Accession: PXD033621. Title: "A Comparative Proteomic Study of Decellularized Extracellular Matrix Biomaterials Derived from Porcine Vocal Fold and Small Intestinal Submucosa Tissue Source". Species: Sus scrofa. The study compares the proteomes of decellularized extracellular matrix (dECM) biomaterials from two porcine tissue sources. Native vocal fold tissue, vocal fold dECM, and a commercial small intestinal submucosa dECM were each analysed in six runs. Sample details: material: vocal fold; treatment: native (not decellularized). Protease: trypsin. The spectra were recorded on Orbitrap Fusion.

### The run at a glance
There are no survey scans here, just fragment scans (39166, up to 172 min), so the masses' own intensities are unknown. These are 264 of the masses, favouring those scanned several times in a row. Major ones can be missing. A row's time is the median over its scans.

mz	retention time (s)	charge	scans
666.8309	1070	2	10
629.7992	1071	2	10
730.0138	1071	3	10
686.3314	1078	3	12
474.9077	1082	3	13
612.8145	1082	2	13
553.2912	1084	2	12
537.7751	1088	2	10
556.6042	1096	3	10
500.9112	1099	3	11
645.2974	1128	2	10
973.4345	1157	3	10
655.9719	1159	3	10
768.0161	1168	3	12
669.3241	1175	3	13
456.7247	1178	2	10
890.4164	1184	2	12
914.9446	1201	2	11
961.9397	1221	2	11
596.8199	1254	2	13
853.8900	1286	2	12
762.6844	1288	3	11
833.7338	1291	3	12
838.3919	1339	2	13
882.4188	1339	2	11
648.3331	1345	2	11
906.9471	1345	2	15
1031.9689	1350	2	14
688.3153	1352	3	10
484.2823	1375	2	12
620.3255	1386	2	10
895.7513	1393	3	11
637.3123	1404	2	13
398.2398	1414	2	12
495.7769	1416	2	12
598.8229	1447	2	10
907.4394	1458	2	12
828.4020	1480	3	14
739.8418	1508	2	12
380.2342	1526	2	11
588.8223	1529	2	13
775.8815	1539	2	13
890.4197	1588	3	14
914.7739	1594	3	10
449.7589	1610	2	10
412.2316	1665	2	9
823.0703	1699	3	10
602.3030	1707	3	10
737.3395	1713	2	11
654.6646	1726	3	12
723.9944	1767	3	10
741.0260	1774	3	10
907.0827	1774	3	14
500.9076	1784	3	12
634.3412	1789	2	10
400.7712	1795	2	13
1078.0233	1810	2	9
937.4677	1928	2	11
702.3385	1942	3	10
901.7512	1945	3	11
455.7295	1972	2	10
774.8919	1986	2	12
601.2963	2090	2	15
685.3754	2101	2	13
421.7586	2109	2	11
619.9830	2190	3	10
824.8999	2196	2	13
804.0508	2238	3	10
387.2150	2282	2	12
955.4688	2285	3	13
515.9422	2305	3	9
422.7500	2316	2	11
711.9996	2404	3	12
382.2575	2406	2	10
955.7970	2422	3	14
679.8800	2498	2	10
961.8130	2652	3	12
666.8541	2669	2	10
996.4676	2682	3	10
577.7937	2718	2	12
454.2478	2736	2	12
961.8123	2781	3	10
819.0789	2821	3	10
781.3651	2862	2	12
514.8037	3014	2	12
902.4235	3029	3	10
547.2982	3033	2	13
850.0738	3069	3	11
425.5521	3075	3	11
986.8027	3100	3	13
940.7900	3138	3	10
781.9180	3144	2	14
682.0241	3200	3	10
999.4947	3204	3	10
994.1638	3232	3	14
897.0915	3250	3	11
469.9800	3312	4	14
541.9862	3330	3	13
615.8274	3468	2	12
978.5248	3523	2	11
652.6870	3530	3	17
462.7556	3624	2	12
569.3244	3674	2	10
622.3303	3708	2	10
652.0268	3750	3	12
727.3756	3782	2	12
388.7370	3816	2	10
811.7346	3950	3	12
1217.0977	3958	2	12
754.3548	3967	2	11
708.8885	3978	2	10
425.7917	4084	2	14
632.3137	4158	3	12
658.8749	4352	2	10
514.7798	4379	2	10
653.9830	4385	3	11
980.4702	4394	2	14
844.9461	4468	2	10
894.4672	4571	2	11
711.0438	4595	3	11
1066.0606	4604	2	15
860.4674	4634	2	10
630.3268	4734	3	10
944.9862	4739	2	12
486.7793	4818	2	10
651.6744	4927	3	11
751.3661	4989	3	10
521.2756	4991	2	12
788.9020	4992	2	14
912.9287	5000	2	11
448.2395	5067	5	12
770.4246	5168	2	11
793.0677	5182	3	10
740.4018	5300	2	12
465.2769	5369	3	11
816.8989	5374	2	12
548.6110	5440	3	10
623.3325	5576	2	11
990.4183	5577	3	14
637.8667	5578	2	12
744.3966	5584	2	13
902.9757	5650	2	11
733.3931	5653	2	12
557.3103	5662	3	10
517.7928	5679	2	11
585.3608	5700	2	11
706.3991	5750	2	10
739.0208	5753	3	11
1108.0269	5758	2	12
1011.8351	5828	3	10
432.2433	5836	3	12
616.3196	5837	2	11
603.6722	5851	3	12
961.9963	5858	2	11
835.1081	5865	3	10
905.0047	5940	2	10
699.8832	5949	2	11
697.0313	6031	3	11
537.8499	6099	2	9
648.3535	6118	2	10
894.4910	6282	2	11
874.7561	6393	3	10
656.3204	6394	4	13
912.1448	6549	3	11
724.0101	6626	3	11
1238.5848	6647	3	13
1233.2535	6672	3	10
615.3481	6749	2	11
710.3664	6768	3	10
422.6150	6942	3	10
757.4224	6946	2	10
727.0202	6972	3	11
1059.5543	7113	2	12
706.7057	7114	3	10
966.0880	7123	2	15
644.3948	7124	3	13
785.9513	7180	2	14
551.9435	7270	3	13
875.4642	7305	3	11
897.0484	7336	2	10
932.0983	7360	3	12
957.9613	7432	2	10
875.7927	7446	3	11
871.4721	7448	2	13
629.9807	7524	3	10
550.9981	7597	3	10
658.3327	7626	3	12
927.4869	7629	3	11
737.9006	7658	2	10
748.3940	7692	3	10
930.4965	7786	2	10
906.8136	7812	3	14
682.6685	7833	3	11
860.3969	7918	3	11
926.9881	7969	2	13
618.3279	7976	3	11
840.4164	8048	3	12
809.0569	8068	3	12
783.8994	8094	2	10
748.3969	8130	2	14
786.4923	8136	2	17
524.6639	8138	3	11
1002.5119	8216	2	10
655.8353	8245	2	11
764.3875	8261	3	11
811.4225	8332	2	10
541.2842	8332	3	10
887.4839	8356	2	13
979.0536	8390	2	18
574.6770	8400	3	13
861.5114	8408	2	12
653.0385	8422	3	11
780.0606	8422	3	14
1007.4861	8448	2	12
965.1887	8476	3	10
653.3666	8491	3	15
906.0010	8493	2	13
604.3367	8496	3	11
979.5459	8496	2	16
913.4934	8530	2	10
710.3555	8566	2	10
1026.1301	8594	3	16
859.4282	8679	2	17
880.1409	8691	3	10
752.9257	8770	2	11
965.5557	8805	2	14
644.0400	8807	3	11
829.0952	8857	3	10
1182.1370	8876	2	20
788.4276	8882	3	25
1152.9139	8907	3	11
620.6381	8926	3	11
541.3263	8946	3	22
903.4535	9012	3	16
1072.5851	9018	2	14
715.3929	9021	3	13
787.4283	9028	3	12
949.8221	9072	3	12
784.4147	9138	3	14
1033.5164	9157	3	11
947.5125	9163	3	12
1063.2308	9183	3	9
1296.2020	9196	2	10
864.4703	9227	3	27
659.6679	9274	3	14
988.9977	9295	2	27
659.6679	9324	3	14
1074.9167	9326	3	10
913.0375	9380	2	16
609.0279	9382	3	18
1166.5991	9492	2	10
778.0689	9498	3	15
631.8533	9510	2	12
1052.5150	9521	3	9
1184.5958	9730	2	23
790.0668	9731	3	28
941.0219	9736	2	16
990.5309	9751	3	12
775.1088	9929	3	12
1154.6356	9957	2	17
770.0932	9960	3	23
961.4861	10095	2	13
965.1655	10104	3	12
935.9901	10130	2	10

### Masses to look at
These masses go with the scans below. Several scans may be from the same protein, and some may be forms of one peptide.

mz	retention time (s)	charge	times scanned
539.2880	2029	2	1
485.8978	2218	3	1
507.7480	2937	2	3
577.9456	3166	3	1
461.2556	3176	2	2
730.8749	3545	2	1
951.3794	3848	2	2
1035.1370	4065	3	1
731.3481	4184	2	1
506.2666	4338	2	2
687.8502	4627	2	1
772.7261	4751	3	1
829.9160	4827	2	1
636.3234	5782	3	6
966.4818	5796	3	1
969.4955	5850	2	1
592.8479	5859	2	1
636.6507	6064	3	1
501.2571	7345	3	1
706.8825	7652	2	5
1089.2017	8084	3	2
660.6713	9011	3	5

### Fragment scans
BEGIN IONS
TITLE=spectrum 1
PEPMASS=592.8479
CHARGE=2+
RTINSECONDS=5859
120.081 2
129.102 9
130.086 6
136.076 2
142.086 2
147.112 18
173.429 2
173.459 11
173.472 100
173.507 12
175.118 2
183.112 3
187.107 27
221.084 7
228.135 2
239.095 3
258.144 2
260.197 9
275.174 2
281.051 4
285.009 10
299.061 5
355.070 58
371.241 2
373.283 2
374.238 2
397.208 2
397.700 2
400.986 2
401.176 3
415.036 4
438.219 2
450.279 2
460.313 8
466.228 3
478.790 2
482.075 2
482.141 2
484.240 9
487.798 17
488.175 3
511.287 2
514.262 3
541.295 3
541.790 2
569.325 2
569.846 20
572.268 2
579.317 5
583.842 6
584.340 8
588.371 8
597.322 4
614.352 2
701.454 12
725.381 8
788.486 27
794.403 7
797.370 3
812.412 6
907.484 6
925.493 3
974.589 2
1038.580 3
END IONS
Ranked matches: {"[Formyl]-LVENLGASLLK": "90%"}
Source protein: Parotid secretory protein (A0A4X1T1Z0)
Marked peaks:
- 129.10: y1-H2O+
- 130.09: y1-NH3+
- 142.09: b1+
- 147.11: y1+
- 260.20: y2+
- 373.28: y3+
- 460.31: y4+
- 466.23: b4-H2O+
- 484.24: b4+
- 569.33: a5+
- 579.32: b5-H2O+
- 583.84: precursor-H2O++
- 584.34: precursor-NH3++
- 588.37: y6+
- 597.32: b5+
- 701.45: y7+
- 725.38: b7+
- 794.40: b8-H2O+
- 812.41: b8+
- 907.48: b9-H2O+
- 925.49: b9+
- 1038.58: b10+

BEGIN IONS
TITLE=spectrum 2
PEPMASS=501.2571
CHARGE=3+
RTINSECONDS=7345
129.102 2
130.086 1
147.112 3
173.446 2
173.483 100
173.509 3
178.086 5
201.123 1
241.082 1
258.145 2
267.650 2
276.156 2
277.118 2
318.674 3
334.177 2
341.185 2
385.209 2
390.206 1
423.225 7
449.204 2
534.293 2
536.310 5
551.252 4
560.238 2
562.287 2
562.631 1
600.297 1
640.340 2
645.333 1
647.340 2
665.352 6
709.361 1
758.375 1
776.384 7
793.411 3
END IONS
Ranked matches: {"FK[Carboxymethyl]DIFQEIFEK": "75%"}
Source protein: Isocitrate dehydrogenase [NADP], mitochondrial (IDH2, P33198), if the peptide is right
Marked peaks:
- 129.10: y1-H2O+
- 130.09: y1-NH3+
- 147.11: y1+
- 258.15: y2-H2O+
- 276.16: y2+
- 334.18: b2+
- 390.21: int. EIF
- 423.23: y3+
- 449.20: b3+
- 534.29: a4+
- 536.31: y4+
- 562.29: b4+
- 647.34: y5-H2O+
- 665.35: y5+
- 709.36: b5+
- 776.38: y6-NH3+
- 793.41: y6+

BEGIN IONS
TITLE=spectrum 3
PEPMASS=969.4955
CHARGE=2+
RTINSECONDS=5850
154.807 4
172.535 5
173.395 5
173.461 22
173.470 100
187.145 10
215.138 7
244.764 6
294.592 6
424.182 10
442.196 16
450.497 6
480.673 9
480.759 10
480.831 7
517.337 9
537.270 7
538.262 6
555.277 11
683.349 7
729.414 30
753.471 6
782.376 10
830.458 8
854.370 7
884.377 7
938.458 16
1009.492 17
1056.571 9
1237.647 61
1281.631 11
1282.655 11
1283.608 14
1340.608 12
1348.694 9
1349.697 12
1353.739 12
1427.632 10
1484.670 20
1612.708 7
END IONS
Ranked matches: {"DAATTLQPYFTPN[Deamidated]GLVTK": "85%"}
Source protein: Cytoplasmic dynein 1 heavy chain 1 (A0A480ITF4)
Marked peaks:
- 442.20: b5-H2O+
- 480.76: y9-NH3++
- 517.34: y5+
- 555.28: b6-H2O+
- 683.35: y12++
- 729.41: y7+
- 830.46: y8+
- 1237.65: y11+
- 1348.69: y12-NH3+
- 1349.70: y12-NH3+ 13C

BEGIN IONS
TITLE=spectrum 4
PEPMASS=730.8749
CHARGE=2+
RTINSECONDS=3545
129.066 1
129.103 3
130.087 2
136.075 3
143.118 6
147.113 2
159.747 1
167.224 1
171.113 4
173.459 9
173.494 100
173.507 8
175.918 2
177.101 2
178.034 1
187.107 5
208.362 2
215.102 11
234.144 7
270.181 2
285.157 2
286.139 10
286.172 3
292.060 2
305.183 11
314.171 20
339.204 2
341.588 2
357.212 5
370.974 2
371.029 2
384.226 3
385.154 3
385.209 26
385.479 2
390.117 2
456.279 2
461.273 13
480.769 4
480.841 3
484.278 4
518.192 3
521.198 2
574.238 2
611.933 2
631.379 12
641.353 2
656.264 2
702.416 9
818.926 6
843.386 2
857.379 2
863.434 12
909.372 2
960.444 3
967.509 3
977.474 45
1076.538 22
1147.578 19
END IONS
Ranked matches: {"VDVAVNC[Carboxymethyl]AGIGVASK": "99%"}
Source protein: 3-hydroxyacyl-CoA dehydrogenase type-2 (HSD17B10, A0A8D1WB63)
Marked peaks:
- 129.07: int. AG
- 129.10: y1-H2O+
- 130.09: y1-NH3+
- 143.12: int. VA-CO
- 147.11: y1+
- 171.11: int. VA
- 187.11: a2+
- 215.10: b2+
- 234.14: y2+
- 270.18: int. VAV
- 285.16: int. AVN
- 286.14: int. DVA
- 305.18: y3+
- 314.17: b3+
- 357.21: a4+
- 384.23: int. VAVN
- 385.21: b4+
- 456.28: a5+
- 461.27: y5+
- 484.28: b5+
- 631.38: y7+
- 702.42: y8+
- 863.43: y9+
- 960.44: y10-NH3+
- 977.47: y10+
- 1076.54: y11+
- 1147.58: y12+

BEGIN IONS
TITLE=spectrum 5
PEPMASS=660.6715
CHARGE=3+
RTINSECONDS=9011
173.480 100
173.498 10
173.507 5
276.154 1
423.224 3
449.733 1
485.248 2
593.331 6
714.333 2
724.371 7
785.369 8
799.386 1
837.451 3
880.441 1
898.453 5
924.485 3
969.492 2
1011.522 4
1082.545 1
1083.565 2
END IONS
Ranked matches: {"VPSTEAEALASSLMGLFEK": "99%"}
Source protein: Rab GDP dissociation inhibitor beta (GDI2, Q6Q7J2)
Marked peaks:
- 276.15: y2+
- 423.22: y3+
- 593.33: y5+
- 714.33: b7+
- 724.37: y6+
- 785.37: b8+
- 837.45: y7+
- 880.44: b9-H2O+
- 898.45: b9+
- 924.49: y8+
- 969.49: b10+
- 1011.52: y9+
- 1082.55: y10+

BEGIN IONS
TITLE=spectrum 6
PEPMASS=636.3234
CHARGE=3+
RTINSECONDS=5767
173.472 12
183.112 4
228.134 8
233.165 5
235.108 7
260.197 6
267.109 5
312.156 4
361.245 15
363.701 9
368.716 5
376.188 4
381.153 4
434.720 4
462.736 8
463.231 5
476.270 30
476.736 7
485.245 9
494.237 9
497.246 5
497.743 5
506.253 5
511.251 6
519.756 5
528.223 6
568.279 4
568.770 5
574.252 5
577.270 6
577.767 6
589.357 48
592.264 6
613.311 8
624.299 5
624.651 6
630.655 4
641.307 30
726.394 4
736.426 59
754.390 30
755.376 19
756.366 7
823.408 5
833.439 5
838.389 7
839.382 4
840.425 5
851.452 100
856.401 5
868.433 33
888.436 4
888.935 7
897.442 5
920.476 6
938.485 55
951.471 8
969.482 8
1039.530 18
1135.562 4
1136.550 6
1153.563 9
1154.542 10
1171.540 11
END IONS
Ranked matches: {"LNEHFLNTSDFLDTIK": "99%"}
Source protein: Isocitrate dehydrogenase [NADP], mitochondrial (IDH2, P33198)
Marked peaks:
- 228.13: b2+
- 260.20: y2+
- 267.11: int. EH
- 361.25: y3+
- 368.72: y6++
- 376.19: int. DFL
- 381.15: int. NEH
- 434.72: b7++
- 476.27: y4+
- 476.74: b8-NH3++
- 485.25: b8++
- 494.24: b4+
- 519.76: b9-H2O++
- 528.22: int. NEHF
- 577.27: b10-H2O++
- 577.77: b10-H2O++ 13C
- 589.36: y5+
- 613.31: a5+
- 630.66: precursor-NH3+++
- 641.31: b5+
- 726.39: a6+
- 736.43: y6+
- 754.39: b6+
- 833.44: y7-H2O+
- 840.43: y14++
- 851.45: y7+
- 868.43: b7+
- 888.44: y15-H2O++
- 888.94: y15-NH3++
- 897.44: y15++
- 920.48: y8-H2O+
- 938.49: y8+
- 951.47: b8-H2O+
- 969.48: b8+
- 1039.53: y9+
- 1135.56: y10-H2O+
- 1136.55: y10-NH3+
- 1171.54: b10+

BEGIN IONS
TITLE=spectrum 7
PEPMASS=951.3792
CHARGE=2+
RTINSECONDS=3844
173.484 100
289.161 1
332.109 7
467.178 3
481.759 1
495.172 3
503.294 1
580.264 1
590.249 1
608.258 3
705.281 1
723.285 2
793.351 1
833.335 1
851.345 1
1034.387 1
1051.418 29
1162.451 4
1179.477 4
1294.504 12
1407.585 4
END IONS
Ranked matches: {"TDDYLDQPC[Carboxymethyl]C[Carboxymethyl]ETINR": "99%"}
Source protein: Rab GDP dissociation inhibitor beta (GDI2, Q6Q7J2)
Marked peaks:
- 289.16: y2+
- 332.11: b3+
- 467.18: a4+
- 495.17: b4+
- 503.29: y4+
- 580.26: a5+
- 590.25: y9++
- 608.26: b5+
- 705.28: b6-H2O+
- 723.29: b6+
- 793.35: y6+
- 833.34: b7-H2O+
- 851.35: b7+
- 1034.39: y8-NH3+
- 1051.42: y8+
- 1162.45: y9-NH3+
- 1179.48: y9+
- 1294.50: y10+
- 1407.59: y11+

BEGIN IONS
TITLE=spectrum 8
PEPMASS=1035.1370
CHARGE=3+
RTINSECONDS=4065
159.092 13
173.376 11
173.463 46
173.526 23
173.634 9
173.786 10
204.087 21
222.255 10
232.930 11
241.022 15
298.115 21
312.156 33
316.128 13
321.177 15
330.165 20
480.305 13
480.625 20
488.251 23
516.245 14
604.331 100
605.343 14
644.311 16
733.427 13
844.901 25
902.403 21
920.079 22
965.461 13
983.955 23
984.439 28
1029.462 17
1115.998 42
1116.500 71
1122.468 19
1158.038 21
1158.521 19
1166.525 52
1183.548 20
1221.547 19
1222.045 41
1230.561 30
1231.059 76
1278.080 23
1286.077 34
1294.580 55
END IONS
Ranked matches: {"VTEWQQTYTYDSGIHSGANTC[Carboxymethyl]VPSVSSK": "90%"}
Source protein: Junction plakoglobin (Jup, Q8WNW3)
Marked peaks:
- 159.09: imm(W)
- 312.16: b3-H2O+
- 316.13: int. EW
- 321.18: y3+
- 330.17: b3+
- 488.25: a4+
- 516.25: b4+
- 604.33: y6+
- 644.31: b5+
- 844.90: y17++
- 902.40: y18++
- 965.46: y9+
- 983.96: y19++
- 1029.46: precursor-NH3+++
- 1116.00: y21++
- 1116.50: y21++ 13C
- 1166.53: y22++
- 1221.55: y23-H2O++
- 1222.05: y23-NH3++
- 1230.56: y23++
- 1231.06: y23++ 13C
- 1286.08: y24-NH3++
- 1294.58: y13+

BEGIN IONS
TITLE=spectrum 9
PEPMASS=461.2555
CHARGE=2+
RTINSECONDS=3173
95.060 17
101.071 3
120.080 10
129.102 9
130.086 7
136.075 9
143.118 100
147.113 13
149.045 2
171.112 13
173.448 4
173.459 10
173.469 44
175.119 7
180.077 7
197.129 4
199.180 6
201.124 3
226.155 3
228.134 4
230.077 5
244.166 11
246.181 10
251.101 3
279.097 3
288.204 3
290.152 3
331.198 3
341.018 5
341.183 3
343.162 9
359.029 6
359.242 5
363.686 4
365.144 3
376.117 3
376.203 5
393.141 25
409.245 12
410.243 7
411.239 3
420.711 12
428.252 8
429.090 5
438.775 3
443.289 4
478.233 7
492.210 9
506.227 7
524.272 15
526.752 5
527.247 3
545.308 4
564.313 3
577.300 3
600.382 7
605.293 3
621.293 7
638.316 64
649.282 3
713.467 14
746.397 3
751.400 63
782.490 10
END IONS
Ranked matches: {"GLINDYVK": "99%"}
Source protein: Serpin domain-containing protein (LOC396684, F1SCC7)
Marked peaks:
- 129.10: y1-H2O+
- 130.09: y1-NH3+
- 136.08: imm(Y)
- 143.12: a2+
- 147.11: y1+
- 171.11: b2+
- 228.13: int. IN
- 230.08: int. ND
- 246.18: y2+
- 251.10: int. DY-CO
- 279.10: int. DY
- 343.16: int. IND
- 376.20: y6++
- 393.14: int. NDY
- 409.25: y3+
- 492.21: int. NDYV
- 506.23: int. INDY
- 524.27: y4+
- 621.29: y5-NH3+
- 638.32: y5+
- 751.40: y6+

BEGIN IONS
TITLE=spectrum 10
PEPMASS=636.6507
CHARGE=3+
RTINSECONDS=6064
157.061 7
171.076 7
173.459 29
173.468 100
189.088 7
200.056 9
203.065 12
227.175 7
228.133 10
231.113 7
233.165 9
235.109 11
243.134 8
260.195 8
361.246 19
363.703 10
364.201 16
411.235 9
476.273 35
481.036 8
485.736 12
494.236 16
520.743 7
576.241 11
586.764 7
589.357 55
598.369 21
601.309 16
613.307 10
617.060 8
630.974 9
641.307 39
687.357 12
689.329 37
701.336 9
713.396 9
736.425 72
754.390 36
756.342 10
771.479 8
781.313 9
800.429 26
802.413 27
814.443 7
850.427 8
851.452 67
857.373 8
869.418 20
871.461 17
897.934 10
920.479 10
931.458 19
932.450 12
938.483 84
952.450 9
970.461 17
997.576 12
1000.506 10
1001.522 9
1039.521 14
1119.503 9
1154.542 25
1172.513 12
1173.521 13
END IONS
Relative to scan 6, this peptide measures about 0.98 Da heavier. Recurring here: scan 6's y2+, y3+, y4+, y5+, y6+, y7+, y8+ and y9+. Shifted by that mass, divided by the ion's charge: scan 6's b7+ to 869.42, b8+ to 970.46, b8++ to 485.74, b10+ to 1172.51, y15++ to 897.93.
Ranked matches: {"LNEHFLN[Deamidated]TSDFLDTIK": "99%"}
Source protein: Isocitrate dehydrogenase [NADP], mitochondrial (IDH2, P33198)
Marked peaks:
- 171.08: int. TS-H2O
- 189.09: int. TS
- 203.07: int. SD
- 228.13: b2+
- 260.20: y2+
- 361.25: y3+
- 476.27: y4+
- 485.74: b8++
- 494.24: b4+
- 520.74: b9-NH3++
- 586.76: b10++
- 589.36: y5+
- 613.31: a5+
- 630.97: precursor-NH3+++
- 641.31: b5+
- 736.43: y6+
- 754.39: b6+
- 851.45: y7+
- 869.42: b7+
- 897.93: y15++
- 920.48: y8-H2O+
- 938.48: y8+
- 952.45: b8-H2O+
- 970.46: b8+
- 1039.52: y9+
- 1154.54: y10+
- 1172.51: b10+
- 1173.52: b10+ 13C

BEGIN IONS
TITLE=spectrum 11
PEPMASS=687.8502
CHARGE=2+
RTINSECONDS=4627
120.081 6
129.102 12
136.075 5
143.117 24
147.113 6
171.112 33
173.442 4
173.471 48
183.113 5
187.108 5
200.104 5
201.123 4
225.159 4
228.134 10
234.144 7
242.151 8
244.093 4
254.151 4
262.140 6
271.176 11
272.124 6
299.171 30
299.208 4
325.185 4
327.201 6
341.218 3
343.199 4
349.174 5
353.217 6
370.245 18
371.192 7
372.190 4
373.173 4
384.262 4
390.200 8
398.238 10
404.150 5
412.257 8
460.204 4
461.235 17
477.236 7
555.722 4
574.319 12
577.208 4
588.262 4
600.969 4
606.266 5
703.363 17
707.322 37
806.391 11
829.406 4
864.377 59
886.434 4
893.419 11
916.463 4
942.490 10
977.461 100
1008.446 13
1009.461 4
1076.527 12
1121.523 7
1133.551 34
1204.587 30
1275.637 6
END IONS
Ranked matches: {"VAAGVLC[Carboxymethyl]ELAQDK": "99%"}
Source protein: Junction plakoglobin (Jup, Q8WNW3)
Marked peaks:
- 129.10: y1-H2O+
- 143.12: a2+
- 147.11: y1+
- 171.11: b2+
- 200.10: int. AQ
- 228.13: int. AGV
- 242.15: b3+
- 244.09: int. QD
- 262.14: y2+
- 271.18: a4+
- 299.17: b4+
- 341.22: int. AGVL
- 370.25: a5+
- 372.19: y3-H2O+
- 373.17: y3-NH3+
- 390.20: y3+
- 398.24: b5+
- 404.15: int. LC[Carboxymethyl]E
- 461.24: y4+
- 574.32: y5+
- 703.36: y6+
- 864.38: y7+
- 977.46: y8+
- 1076.53: y9+
- 1133.55: y10+
- 1204.59: y11+
- 1275.64: y12+
Likely interfering peptide: VDGVVQSSGILDSVTEQDSK (3+), giving y2+ 234.14, b3+ 272.12, y3+ 349.17, b4+ 371.19, y6+ 707.32, y7+ 806.39, b9+ 829.41, y8+ 893.42, b10+ 942.49, y9+ 1008.45

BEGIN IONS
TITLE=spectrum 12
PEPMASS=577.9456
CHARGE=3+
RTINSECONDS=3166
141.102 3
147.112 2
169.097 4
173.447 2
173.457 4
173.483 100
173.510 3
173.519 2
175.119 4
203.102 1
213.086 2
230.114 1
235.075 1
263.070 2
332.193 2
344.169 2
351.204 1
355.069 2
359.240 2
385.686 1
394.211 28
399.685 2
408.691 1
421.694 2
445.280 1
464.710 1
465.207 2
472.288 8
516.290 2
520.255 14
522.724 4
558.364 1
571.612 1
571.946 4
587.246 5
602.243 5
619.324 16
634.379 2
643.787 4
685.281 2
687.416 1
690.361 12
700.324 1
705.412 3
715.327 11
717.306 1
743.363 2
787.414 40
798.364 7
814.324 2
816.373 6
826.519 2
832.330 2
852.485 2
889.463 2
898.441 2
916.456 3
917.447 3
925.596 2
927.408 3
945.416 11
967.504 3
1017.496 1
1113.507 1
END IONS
Ranked matches: {"AGDKDDITEPAVC[Carboxymethyl]ALR": "99%"}
Source protein: Junction plakoglobin (Jup, Q8WNW3)
Marked peaks:
- 141.10: int. PA-CO
- 169.10: int. PA
- 175.12: y1+
- 359.24: y3+
- 394.21: y7++
- 399.69: b8-H2O++
- 408.69: b8++
- 520.26: y4+
- 571.95: precursor-H2O+++
- 602.24: b6+
- 619.32: y5+
- 690.36: y6+
- 715.33: b7+
- 787.41: y7+
- 798.36: b8-H2O+
- 816.37: b8+
- 898.44: y8-H2O+
- 916.46: y8+
- 927.41: b9-H2O+
- 945.42: b9+
- 1017.50: y9+
- 1113.51: b11+
Likely interfering peptide: STDFATSLSVK (2+), giving y1+ 147.11, y6+ 634.38, y7+ 705.41, y8+ 852.49, y9+ 967.50

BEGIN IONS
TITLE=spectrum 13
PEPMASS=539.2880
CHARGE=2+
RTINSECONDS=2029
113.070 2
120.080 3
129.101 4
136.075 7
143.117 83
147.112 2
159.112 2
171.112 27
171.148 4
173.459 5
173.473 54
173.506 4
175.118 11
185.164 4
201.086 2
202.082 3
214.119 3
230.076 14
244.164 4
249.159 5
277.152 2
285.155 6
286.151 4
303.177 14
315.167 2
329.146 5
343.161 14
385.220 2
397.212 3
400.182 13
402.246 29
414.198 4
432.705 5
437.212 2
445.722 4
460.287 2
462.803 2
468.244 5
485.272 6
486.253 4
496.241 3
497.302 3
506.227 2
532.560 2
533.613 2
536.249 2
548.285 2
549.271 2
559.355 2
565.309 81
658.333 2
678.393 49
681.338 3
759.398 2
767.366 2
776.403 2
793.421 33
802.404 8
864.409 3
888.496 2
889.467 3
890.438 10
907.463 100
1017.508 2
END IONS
Ranked matches: {"AVNDLYVQR": "99%"}
Source protein: Serpin family D member 1 (SERPIND1, A0A8D0JJ69)
Marked peaks:
- 136.08: imm(Y)
- 143.12: a2+
- 171.11: b2+
- 175.12: y1+
- 202.08: int. ND-CO
- 214.12: int. VN
- 230.08: int. ND
- 249.16: int. LY-CO
- 277.15: int. LY
- 285.16: b3+
- 286.15: y2-NH3+
- 303.18: y2+
- 329.15: int. VND
- 343.16: int. NDL
- 385.22: y3-NH3+
- 397.21: y6++
- 400.18: b4+
- 402.25: y3+
- 445.72: y7-NH3++
- 496.24: b5-NH3+
- 506.23: int. NDLY
- 548.29: y4-NH3+
- 565.31: y4+
- 678.39: y5+
- 793.42: y6+
- 890.44: y7-NH3+
- 907.46: y7+

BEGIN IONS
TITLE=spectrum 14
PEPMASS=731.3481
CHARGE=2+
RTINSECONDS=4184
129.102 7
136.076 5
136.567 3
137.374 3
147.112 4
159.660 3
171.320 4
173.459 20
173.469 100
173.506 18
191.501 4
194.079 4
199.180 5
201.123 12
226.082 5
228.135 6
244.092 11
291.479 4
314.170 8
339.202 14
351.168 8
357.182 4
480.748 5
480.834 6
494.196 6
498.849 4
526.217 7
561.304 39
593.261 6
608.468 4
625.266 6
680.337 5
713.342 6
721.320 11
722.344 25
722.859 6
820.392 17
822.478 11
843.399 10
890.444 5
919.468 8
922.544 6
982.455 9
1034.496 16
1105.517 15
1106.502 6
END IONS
Ranked matches: {"QDLADVVQVC[Carboxymethyl]EGK": "99%"}
Source protein: Cytoplasmic dynein 1 heavy chain 1 (A0A480ITF4)
Marked peaks:
- 129.10: y1-H2O+
- 147.11: y1+
- 226.08: b2-H2O+
- 244.09: b2+
- 314.17: int. DVV
- 357.18: b3+
- 494.20: y4+
- 526.22: b5-NH3+
- 593.26: y5+
- 721.32: y6+
- 722.34: precursor-H2O++
- 820.39: y7+
- 919.47: y8+
- 1034.50: y9+
- 1105.52: y10+

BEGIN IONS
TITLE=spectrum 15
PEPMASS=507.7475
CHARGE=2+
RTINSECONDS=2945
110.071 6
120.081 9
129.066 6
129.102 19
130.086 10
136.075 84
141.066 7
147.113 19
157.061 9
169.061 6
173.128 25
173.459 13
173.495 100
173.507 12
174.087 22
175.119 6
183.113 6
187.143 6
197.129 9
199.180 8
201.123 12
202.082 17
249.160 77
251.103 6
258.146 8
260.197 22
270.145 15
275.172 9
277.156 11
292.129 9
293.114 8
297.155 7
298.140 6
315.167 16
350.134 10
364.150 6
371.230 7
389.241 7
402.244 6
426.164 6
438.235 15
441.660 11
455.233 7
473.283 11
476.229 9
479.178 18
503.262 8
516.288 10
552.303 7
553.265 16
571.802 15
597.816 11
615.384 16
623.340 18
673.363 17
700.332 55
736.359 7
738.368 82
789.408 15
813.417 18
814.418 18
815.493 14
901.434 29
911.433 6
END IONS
Ranked matches: {"NSLFDYQK": "99%"}
Source protein: Fibrinogen alpha chain (A0A8D1JIP8)
Marked peaks:
- 120.08: imm(F)
- 129.10: y1-H2O+
- 130.09: y1-NH3+
- 136.08: imm(Y)
- 147.11: y1+
- 174.09: a2+
- 202.08: b2+
- 258.15: y2-NH3+
- 275.17: y2+
- 297.16: b3-H2O+
- 298.14: b3-NH3+
- 315.17: b3+
- 426.16: int. FDY
- 438.24: y3+
- 553.27: y4+
- 700.33: y5+
- 813.42: y6+
- 814.42: y6+ 13C
Likely interfering peptide: LYDAYELK (2+), giving y2+ 260.20, b2+ 277.16, y3+ 389.24, y4+ 552.30, y5+ 623.34, y6+ 738.37, y7+ 901.43

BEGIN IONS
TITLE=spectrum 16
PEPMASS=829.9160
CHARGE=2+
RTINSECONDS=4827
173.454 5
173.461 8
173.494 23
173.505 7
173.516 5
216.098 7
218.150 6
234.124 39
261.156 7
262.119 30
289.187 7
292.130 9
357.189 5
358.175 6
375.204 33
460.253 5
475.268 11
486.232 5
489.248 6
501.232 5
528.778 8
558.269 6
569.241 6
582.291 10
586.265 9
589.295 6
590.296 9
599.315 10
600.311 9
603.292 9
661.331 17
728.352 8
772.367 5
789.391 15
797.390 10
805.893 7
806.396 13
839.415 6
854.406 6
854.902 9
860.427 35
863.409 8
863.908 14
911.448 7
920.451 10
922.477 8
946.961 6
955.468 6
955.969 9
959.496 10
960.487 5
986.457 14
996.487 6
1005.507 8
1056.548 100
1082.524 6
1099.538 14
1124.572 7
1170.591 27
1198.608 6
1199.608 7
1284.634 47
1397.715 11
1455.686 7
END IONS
Ranked matches: {"NFINNPVAQADWAAK": "99%"}
Source protein: Myosin-11 (A0A480PTG0)
Marked peaks:
- 218.15: y2+
- 234.12: a2+
- 262.12: b2+
- 289.19: y3+
- 357.19: b3-H2O+
- 358.18: b3-NH3+
- 375.20: b3+
- 475.27: y4+
- 489.25: b4+
- 528.78: y10++
- 582.29: int. PVAQAD
- 586.27: b5-NH3+
- 590.30: y5+
- 603.29: b5+
- 661.33: y6+
- 772.37: y7-NH3+
- 789.39: y7+
- 860.43: y8+
- 959.50: y9+
- 1056.55: y10+
- 1170.59: y11+
- 1284.63: y12+
- 1397.72: y13+

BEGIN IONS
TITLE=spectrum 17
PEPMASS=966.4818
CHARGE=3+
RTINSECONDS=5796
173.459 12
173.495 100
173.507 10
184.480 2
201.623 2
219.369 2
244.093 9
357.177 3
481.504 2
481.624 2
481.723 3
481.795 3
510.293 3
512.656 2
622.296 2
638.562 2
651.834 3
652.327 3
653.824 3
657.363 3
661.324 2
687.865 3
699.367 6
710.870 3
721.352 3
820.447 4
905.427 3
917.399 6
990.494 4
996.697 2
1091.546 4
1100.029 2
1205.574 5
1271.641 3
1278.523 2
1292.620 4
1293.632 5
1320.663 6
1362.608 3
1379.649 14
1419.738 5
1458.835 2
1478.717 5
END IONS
Ranked matches: {"DQITQLPTHNTAVVSSNTDFAFSLYK": "90%"}
Source protein: Serpin domain-containing protein (LOC396684, F1SCC7)
Marked peaks:
- 244.09: b2+
- 357.18: b3+
- 510.29: y4+
- 622.30: int. PTHNTA
- 651.83: b12-H2O++
- 657.36: y5+
- 699.37: b6+
- 990.49: y8+
- 1091.55: y9+
- 1100.03: y20++
- 1205.57: y10+
- 1292.62: y11+
- 1293.63: y11+ 13C
- 1320.66: b12+
- 1362.61: y12-NH3+
- 1379.65: y12+
- 1419.74: b13+
- 1478.72: y13+

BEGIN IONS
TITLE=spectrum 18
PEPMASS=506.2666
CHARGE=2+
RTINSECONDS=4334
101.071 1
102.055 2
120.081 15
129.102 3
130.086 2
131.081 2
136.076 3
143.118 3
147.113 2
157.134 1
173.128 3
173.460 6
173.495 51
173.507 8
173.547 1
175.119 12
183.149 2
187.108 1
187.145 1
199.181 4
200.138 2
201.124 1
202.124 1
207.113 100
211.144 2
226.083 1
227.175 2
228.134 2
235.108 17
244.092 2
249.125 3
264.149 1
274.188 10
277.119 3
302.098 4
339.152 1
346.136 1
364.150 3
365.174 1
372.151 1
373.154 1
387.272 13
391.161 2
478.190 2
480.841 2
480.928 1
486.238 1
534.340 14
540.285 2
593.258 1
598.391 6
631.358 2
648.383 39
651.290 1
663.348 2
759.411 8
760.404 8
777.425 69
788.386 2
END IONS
Ranked matches: {"SFENFIVR": "99%"}
Source protein: Serpin domain-containing protein (LOC396684, F1SCC7)
Marked peaks:
- 102.06: imm(E)
- 120.08: imm(F)
- 175.12: y1+
- 207.11: a2+
- 226.08: int. EN-H2O
- 235.11: b2+
- 244.09: int. EN
- 249.13: int. FE-CO
- 274.19: y2+
- 277.12: int. FE
- 346.14: b3-H2O+
- 364.15: b3+
- 373.15: int. FEN-H2O
- 387.27: y3+
- 391.16: int. FEN
- 478.19: b4+
- 534.34: y4+
- 631.36: y5-NH3+
- 648.38: y5+
- 759.41: y6-H2O+
- 760.40: y6-NH3+
- 777.43: y6+

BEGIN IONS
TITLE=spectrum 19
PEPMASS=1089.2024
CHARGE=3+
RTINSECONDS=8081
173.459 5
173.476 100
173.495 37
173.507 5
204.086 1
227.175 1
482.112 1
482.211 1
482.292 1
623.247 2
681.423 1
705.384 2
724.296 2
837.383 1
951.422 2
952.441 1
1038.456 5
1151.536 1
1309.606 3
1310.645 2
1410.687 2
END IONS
Ranked matches: {"ILVNQLSVDDVNVLTC[Carboxymethyl]ATGTLSNLTC[Carboxymethyl]NNSK": "90%"}
Source protein: Junction plakoglobin (Jup, Q8WNW3)
Marked peaks:
- 227.18: b2+
- 623.25: y5+
- 681.42: b6+
- 724.30: y6+
- 837.38: y7+
- 951.42: y8+
- 1038.46: y9+
- 1151.54: y10+
- 1309.61: y12+

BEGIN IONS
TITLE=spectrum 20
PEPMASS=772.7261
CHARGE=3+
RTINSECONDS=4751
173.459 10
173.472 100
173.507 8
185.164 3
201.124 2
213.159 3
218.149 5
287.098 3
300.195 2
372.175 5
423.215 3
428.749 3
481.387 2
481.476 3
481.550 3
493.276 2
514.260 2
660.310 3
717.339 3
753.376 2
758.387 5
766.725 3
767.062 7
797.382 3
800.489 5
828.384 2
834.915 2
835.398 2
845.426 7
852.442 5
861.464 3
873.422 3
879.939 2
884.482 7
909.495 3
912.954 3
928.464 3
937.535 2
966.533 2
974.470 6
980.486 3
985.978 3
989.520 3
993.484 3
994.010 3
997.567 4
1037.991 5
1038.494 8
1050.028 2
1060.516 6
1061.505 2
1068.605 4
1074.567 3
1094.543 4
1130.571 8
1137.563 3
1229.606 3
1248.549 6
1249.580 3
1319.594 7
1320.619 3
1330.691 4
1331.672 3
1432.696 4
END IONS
Ranked matches: {"KIDGQQTIIAC[Carboxymethyl]IESHQFQAK": "99%"}
Source protein: F-actin-capping protein subunit alpha-2 (CAPZA2, Q29221)
Marked peaks:
- 201.12: y2-NH3+
- 218.15: y2+
- 423.22: y7++
- 493.28: y4+
- 660.31: y11++
- 753.38: b7-H2O+
- 758.39: y6+
- 766.73: precursor-H2O+++
- 767.06: precursor-NH3+++
- 828.38: y7-NH3+
- 845.43: y7+
- 884.48: b8+
- 974.47: y8+
- 980.49: y17++
- 985.98: b17++
- 997.57: b9+
- 1037.99: y18++
- 1038.49: y18++ 13C
- 1050.03: b18++
- 1068.61: b10+
- 1094.54: y19++
- 1229.61: b11+
- 1248.55: y10+
- 1319.59: y11+
- 1432.70: y12+

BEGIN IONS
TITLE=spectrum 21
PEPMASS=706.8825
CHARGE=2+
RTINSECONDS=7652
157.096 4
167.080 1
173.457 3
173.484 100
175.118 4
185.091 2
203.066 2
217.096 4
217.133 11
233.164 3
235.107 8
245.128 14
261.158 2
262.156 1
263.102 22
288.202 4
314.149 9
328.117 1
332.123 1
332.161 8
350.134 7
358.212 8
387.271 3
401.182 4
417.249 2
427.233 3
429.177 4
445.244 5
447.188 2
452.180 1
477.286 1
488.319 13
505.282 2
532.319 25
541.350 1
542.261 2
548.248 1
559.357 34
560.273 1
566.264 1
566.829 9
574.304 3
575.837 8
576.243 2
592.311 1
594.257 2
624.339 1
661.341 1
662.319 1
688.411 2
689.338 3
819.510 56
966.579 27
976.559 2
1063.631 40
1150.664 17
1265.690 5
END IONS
Ranked matches: {"FDSPFLFATVLR": "99%"}
Source protein: Serpin domain-containing protein (LOC396684, F1SCC7)
Marked peaks:
- 157.10: int. SP-CO
- 167.08: int. SP-H2O
- 175.12: y1+
- 185.09: int. SP
- 203.07: int. DS
- 217.13: int. PF-CO
- 233.16: int. FL-CO
- 235.11: a2+
- 245.13: int. PF
- 261.16: int. FL
- 263.10: b2+
- 288.20: y2+
- 314.15: int. SPF-H2O
- 332.12: b3-H2O+
- 332.16: int. SPF
- 350.13: b3+
- 358.21: int. PFL
- 387.27: y3+
- 429.18: b4-H2O+
- 445.24: int. SPFL
- 447.19: b4+
- 488.32: y4+
- 505.28: int. PFLF
- 532.32: y9++
- 541.35: y5-H2O+
- 559.36: y5+
- 566.26: a5+
- 566.83: y10-H2O++
- 575.84: y10++
- 576.24: b5-H2O+
- 594.26: b5+
- 624.34: y11-H2O++
- 688.41: y6-H2O+
- 819.51: y7+
- 966.58: y8+
- 1063.63: y9+
- 1150.66: y10+
- 1265.69: y11+

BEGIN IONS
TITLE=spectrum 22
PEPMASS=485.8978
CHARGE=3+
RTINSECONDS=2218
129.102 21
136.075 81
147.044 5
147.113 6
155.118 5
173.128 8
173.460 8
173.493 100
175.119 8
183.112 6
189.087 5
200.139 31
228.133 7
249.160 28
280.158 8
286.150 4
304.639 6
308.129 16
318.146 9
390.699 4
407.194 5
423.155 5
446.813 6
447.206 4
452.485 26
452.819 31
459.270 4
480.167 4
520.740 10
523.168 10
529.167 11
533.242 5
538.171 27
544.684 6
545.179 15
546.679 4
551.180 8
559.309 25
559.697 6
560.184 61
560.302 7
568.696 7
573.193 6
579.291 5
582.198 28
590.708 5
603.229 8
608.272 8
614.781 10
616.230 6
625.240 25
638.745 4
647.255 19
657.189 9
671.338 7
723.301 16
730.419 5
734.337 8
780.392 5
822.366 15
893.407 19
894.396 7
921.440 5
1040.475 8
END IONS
Ranked matches: {"NLSTFAVDGKDC[Carboxymethyl]K": "99%"}
Source protein: DJ-1/PfpI domain-containing protein (A0A8D0VPR7)
Marked peaks:
- 129.10: y1-H2O+
- 147.11: y1+
- 200.14: a2+
- 228.13: b2+
- 304.64: y5++
- 308.13: y2+
- 423.16: y3+
- 447.21: y8++
- 520.74: y9++
- 533.24: y4-H2O+
- 608.27: y5+
- 614.78: y11++
- 723.30: y6+
- 822.37: y7+
- 893.41: y8+
- 1040.48: y9+

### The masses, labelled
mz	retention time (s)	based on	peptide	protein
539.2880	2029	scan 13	AVNDLYVQR	SERPIND1
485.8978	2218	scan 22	NLSTFAVDGKDC[Carboxymethyl]K	DJ-1/PfpI domain-containing protein (A0A8D0VPR7)
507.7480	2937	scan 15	NSLFDYQK	Fibrinogen alpha chain (A0A8D1JIP8)
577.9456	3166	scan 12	AGDKDDITEPAVC[Carboxymethyl]ALR	Jup
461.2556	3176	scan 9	GLINDYVK	Serpin domain-containing protein (F1SCC7)
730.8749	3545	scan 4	VDVAVNC[Carboxymethyl]AGIGVASK	HSD17B10
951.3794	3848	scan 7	TDDYLDQPC[Carboxymethyl]C[Carboxymethyl]ETINR	GDI2
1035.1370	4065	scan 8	VTEWQQTYTYDSGIHSGANTC[Carboxymethyl]VPSVSSK	Jup
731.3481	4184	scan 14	QDLADVVQVC[Carboxymethyl]EGK	Cytoplasmic dynein 1 heavy chain 1 (A0A480ITF4)
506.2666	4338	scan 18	SFENFIVR	Serpin domain-containing protein (F1SCC7)
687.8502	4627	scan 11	VAAGVLC[Carboxymethyl]ELAQDK	Jup
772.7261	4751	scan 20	KIDGQQTIIAC[Carboxymethyl]IESHQFQAK	CAPZA2
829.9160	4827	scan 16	NFINNPVAQADWAAK	Myosin-11 (A0A480PTG0)
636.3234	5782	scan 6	LNEHFLNTSDFLDTIK	IDH2
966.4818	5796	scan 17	DQITQLPTHNTAVVSSNTDFAFSLYK	Serpin domain-containing protein (F1SCC7)
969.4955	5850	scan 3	DAATTLQPYFTPN[Deamidated]GLVTK	Cytoplasmic dynein 1 heavy chain 1 (A0A480ITF4)
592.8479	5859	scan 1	[Formyl]-LVENLGASLLK	Parotid secretory protein (A0A4X1T1Z0)
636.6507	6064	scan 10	LNEHFLN[Deamidated]TSDFLDTIK	IDH2
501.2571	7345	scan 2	FK[Carboxymethyl]DIFQEIFEK (uncertain)	IDH2, if the peptide is right
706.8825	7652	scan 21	FDSPFLFATVLR	Serpin domain-containing protein (F1SCC7)
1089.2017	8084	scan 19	ILVNQLSVDDVNVLTC[Carboxymethyl]ATGTLSNLTC[Carboxymethyl]NNSK	Jup
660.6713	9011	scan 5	VPSTEAEALASSLMGLFEK	GDI2

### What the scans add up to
- Scans 3 and 14: 2 peptides of Cytoplasmic dynein 1 heavy chain 1 (A0A480ITF4). These scans cover residues 2438-2455 and 4449-4461 of its 4666 residues.
- Scans 5 and 7: 2 peptides of Rab GDP dissociation inhibitor beta (GDI2, Q6Q7J2). These scans cover residues 119-137 and 194-208 of its 445 residues.
- Scans 8, 11, 12 and 19: 4 peptides of Junction plakoglobin (Jup, Q8WNW3). These scans cover residues 13-40, 395-424, 445-460 and 603-615 of its 745 residues.
- Scans 9, 17, 18 and 21: 4 peptides of Serpin domain-containing protein (LOC396684, F1SCC7). These scans cover residues 80-105, 221-228 and 415-434 of its 451 residues.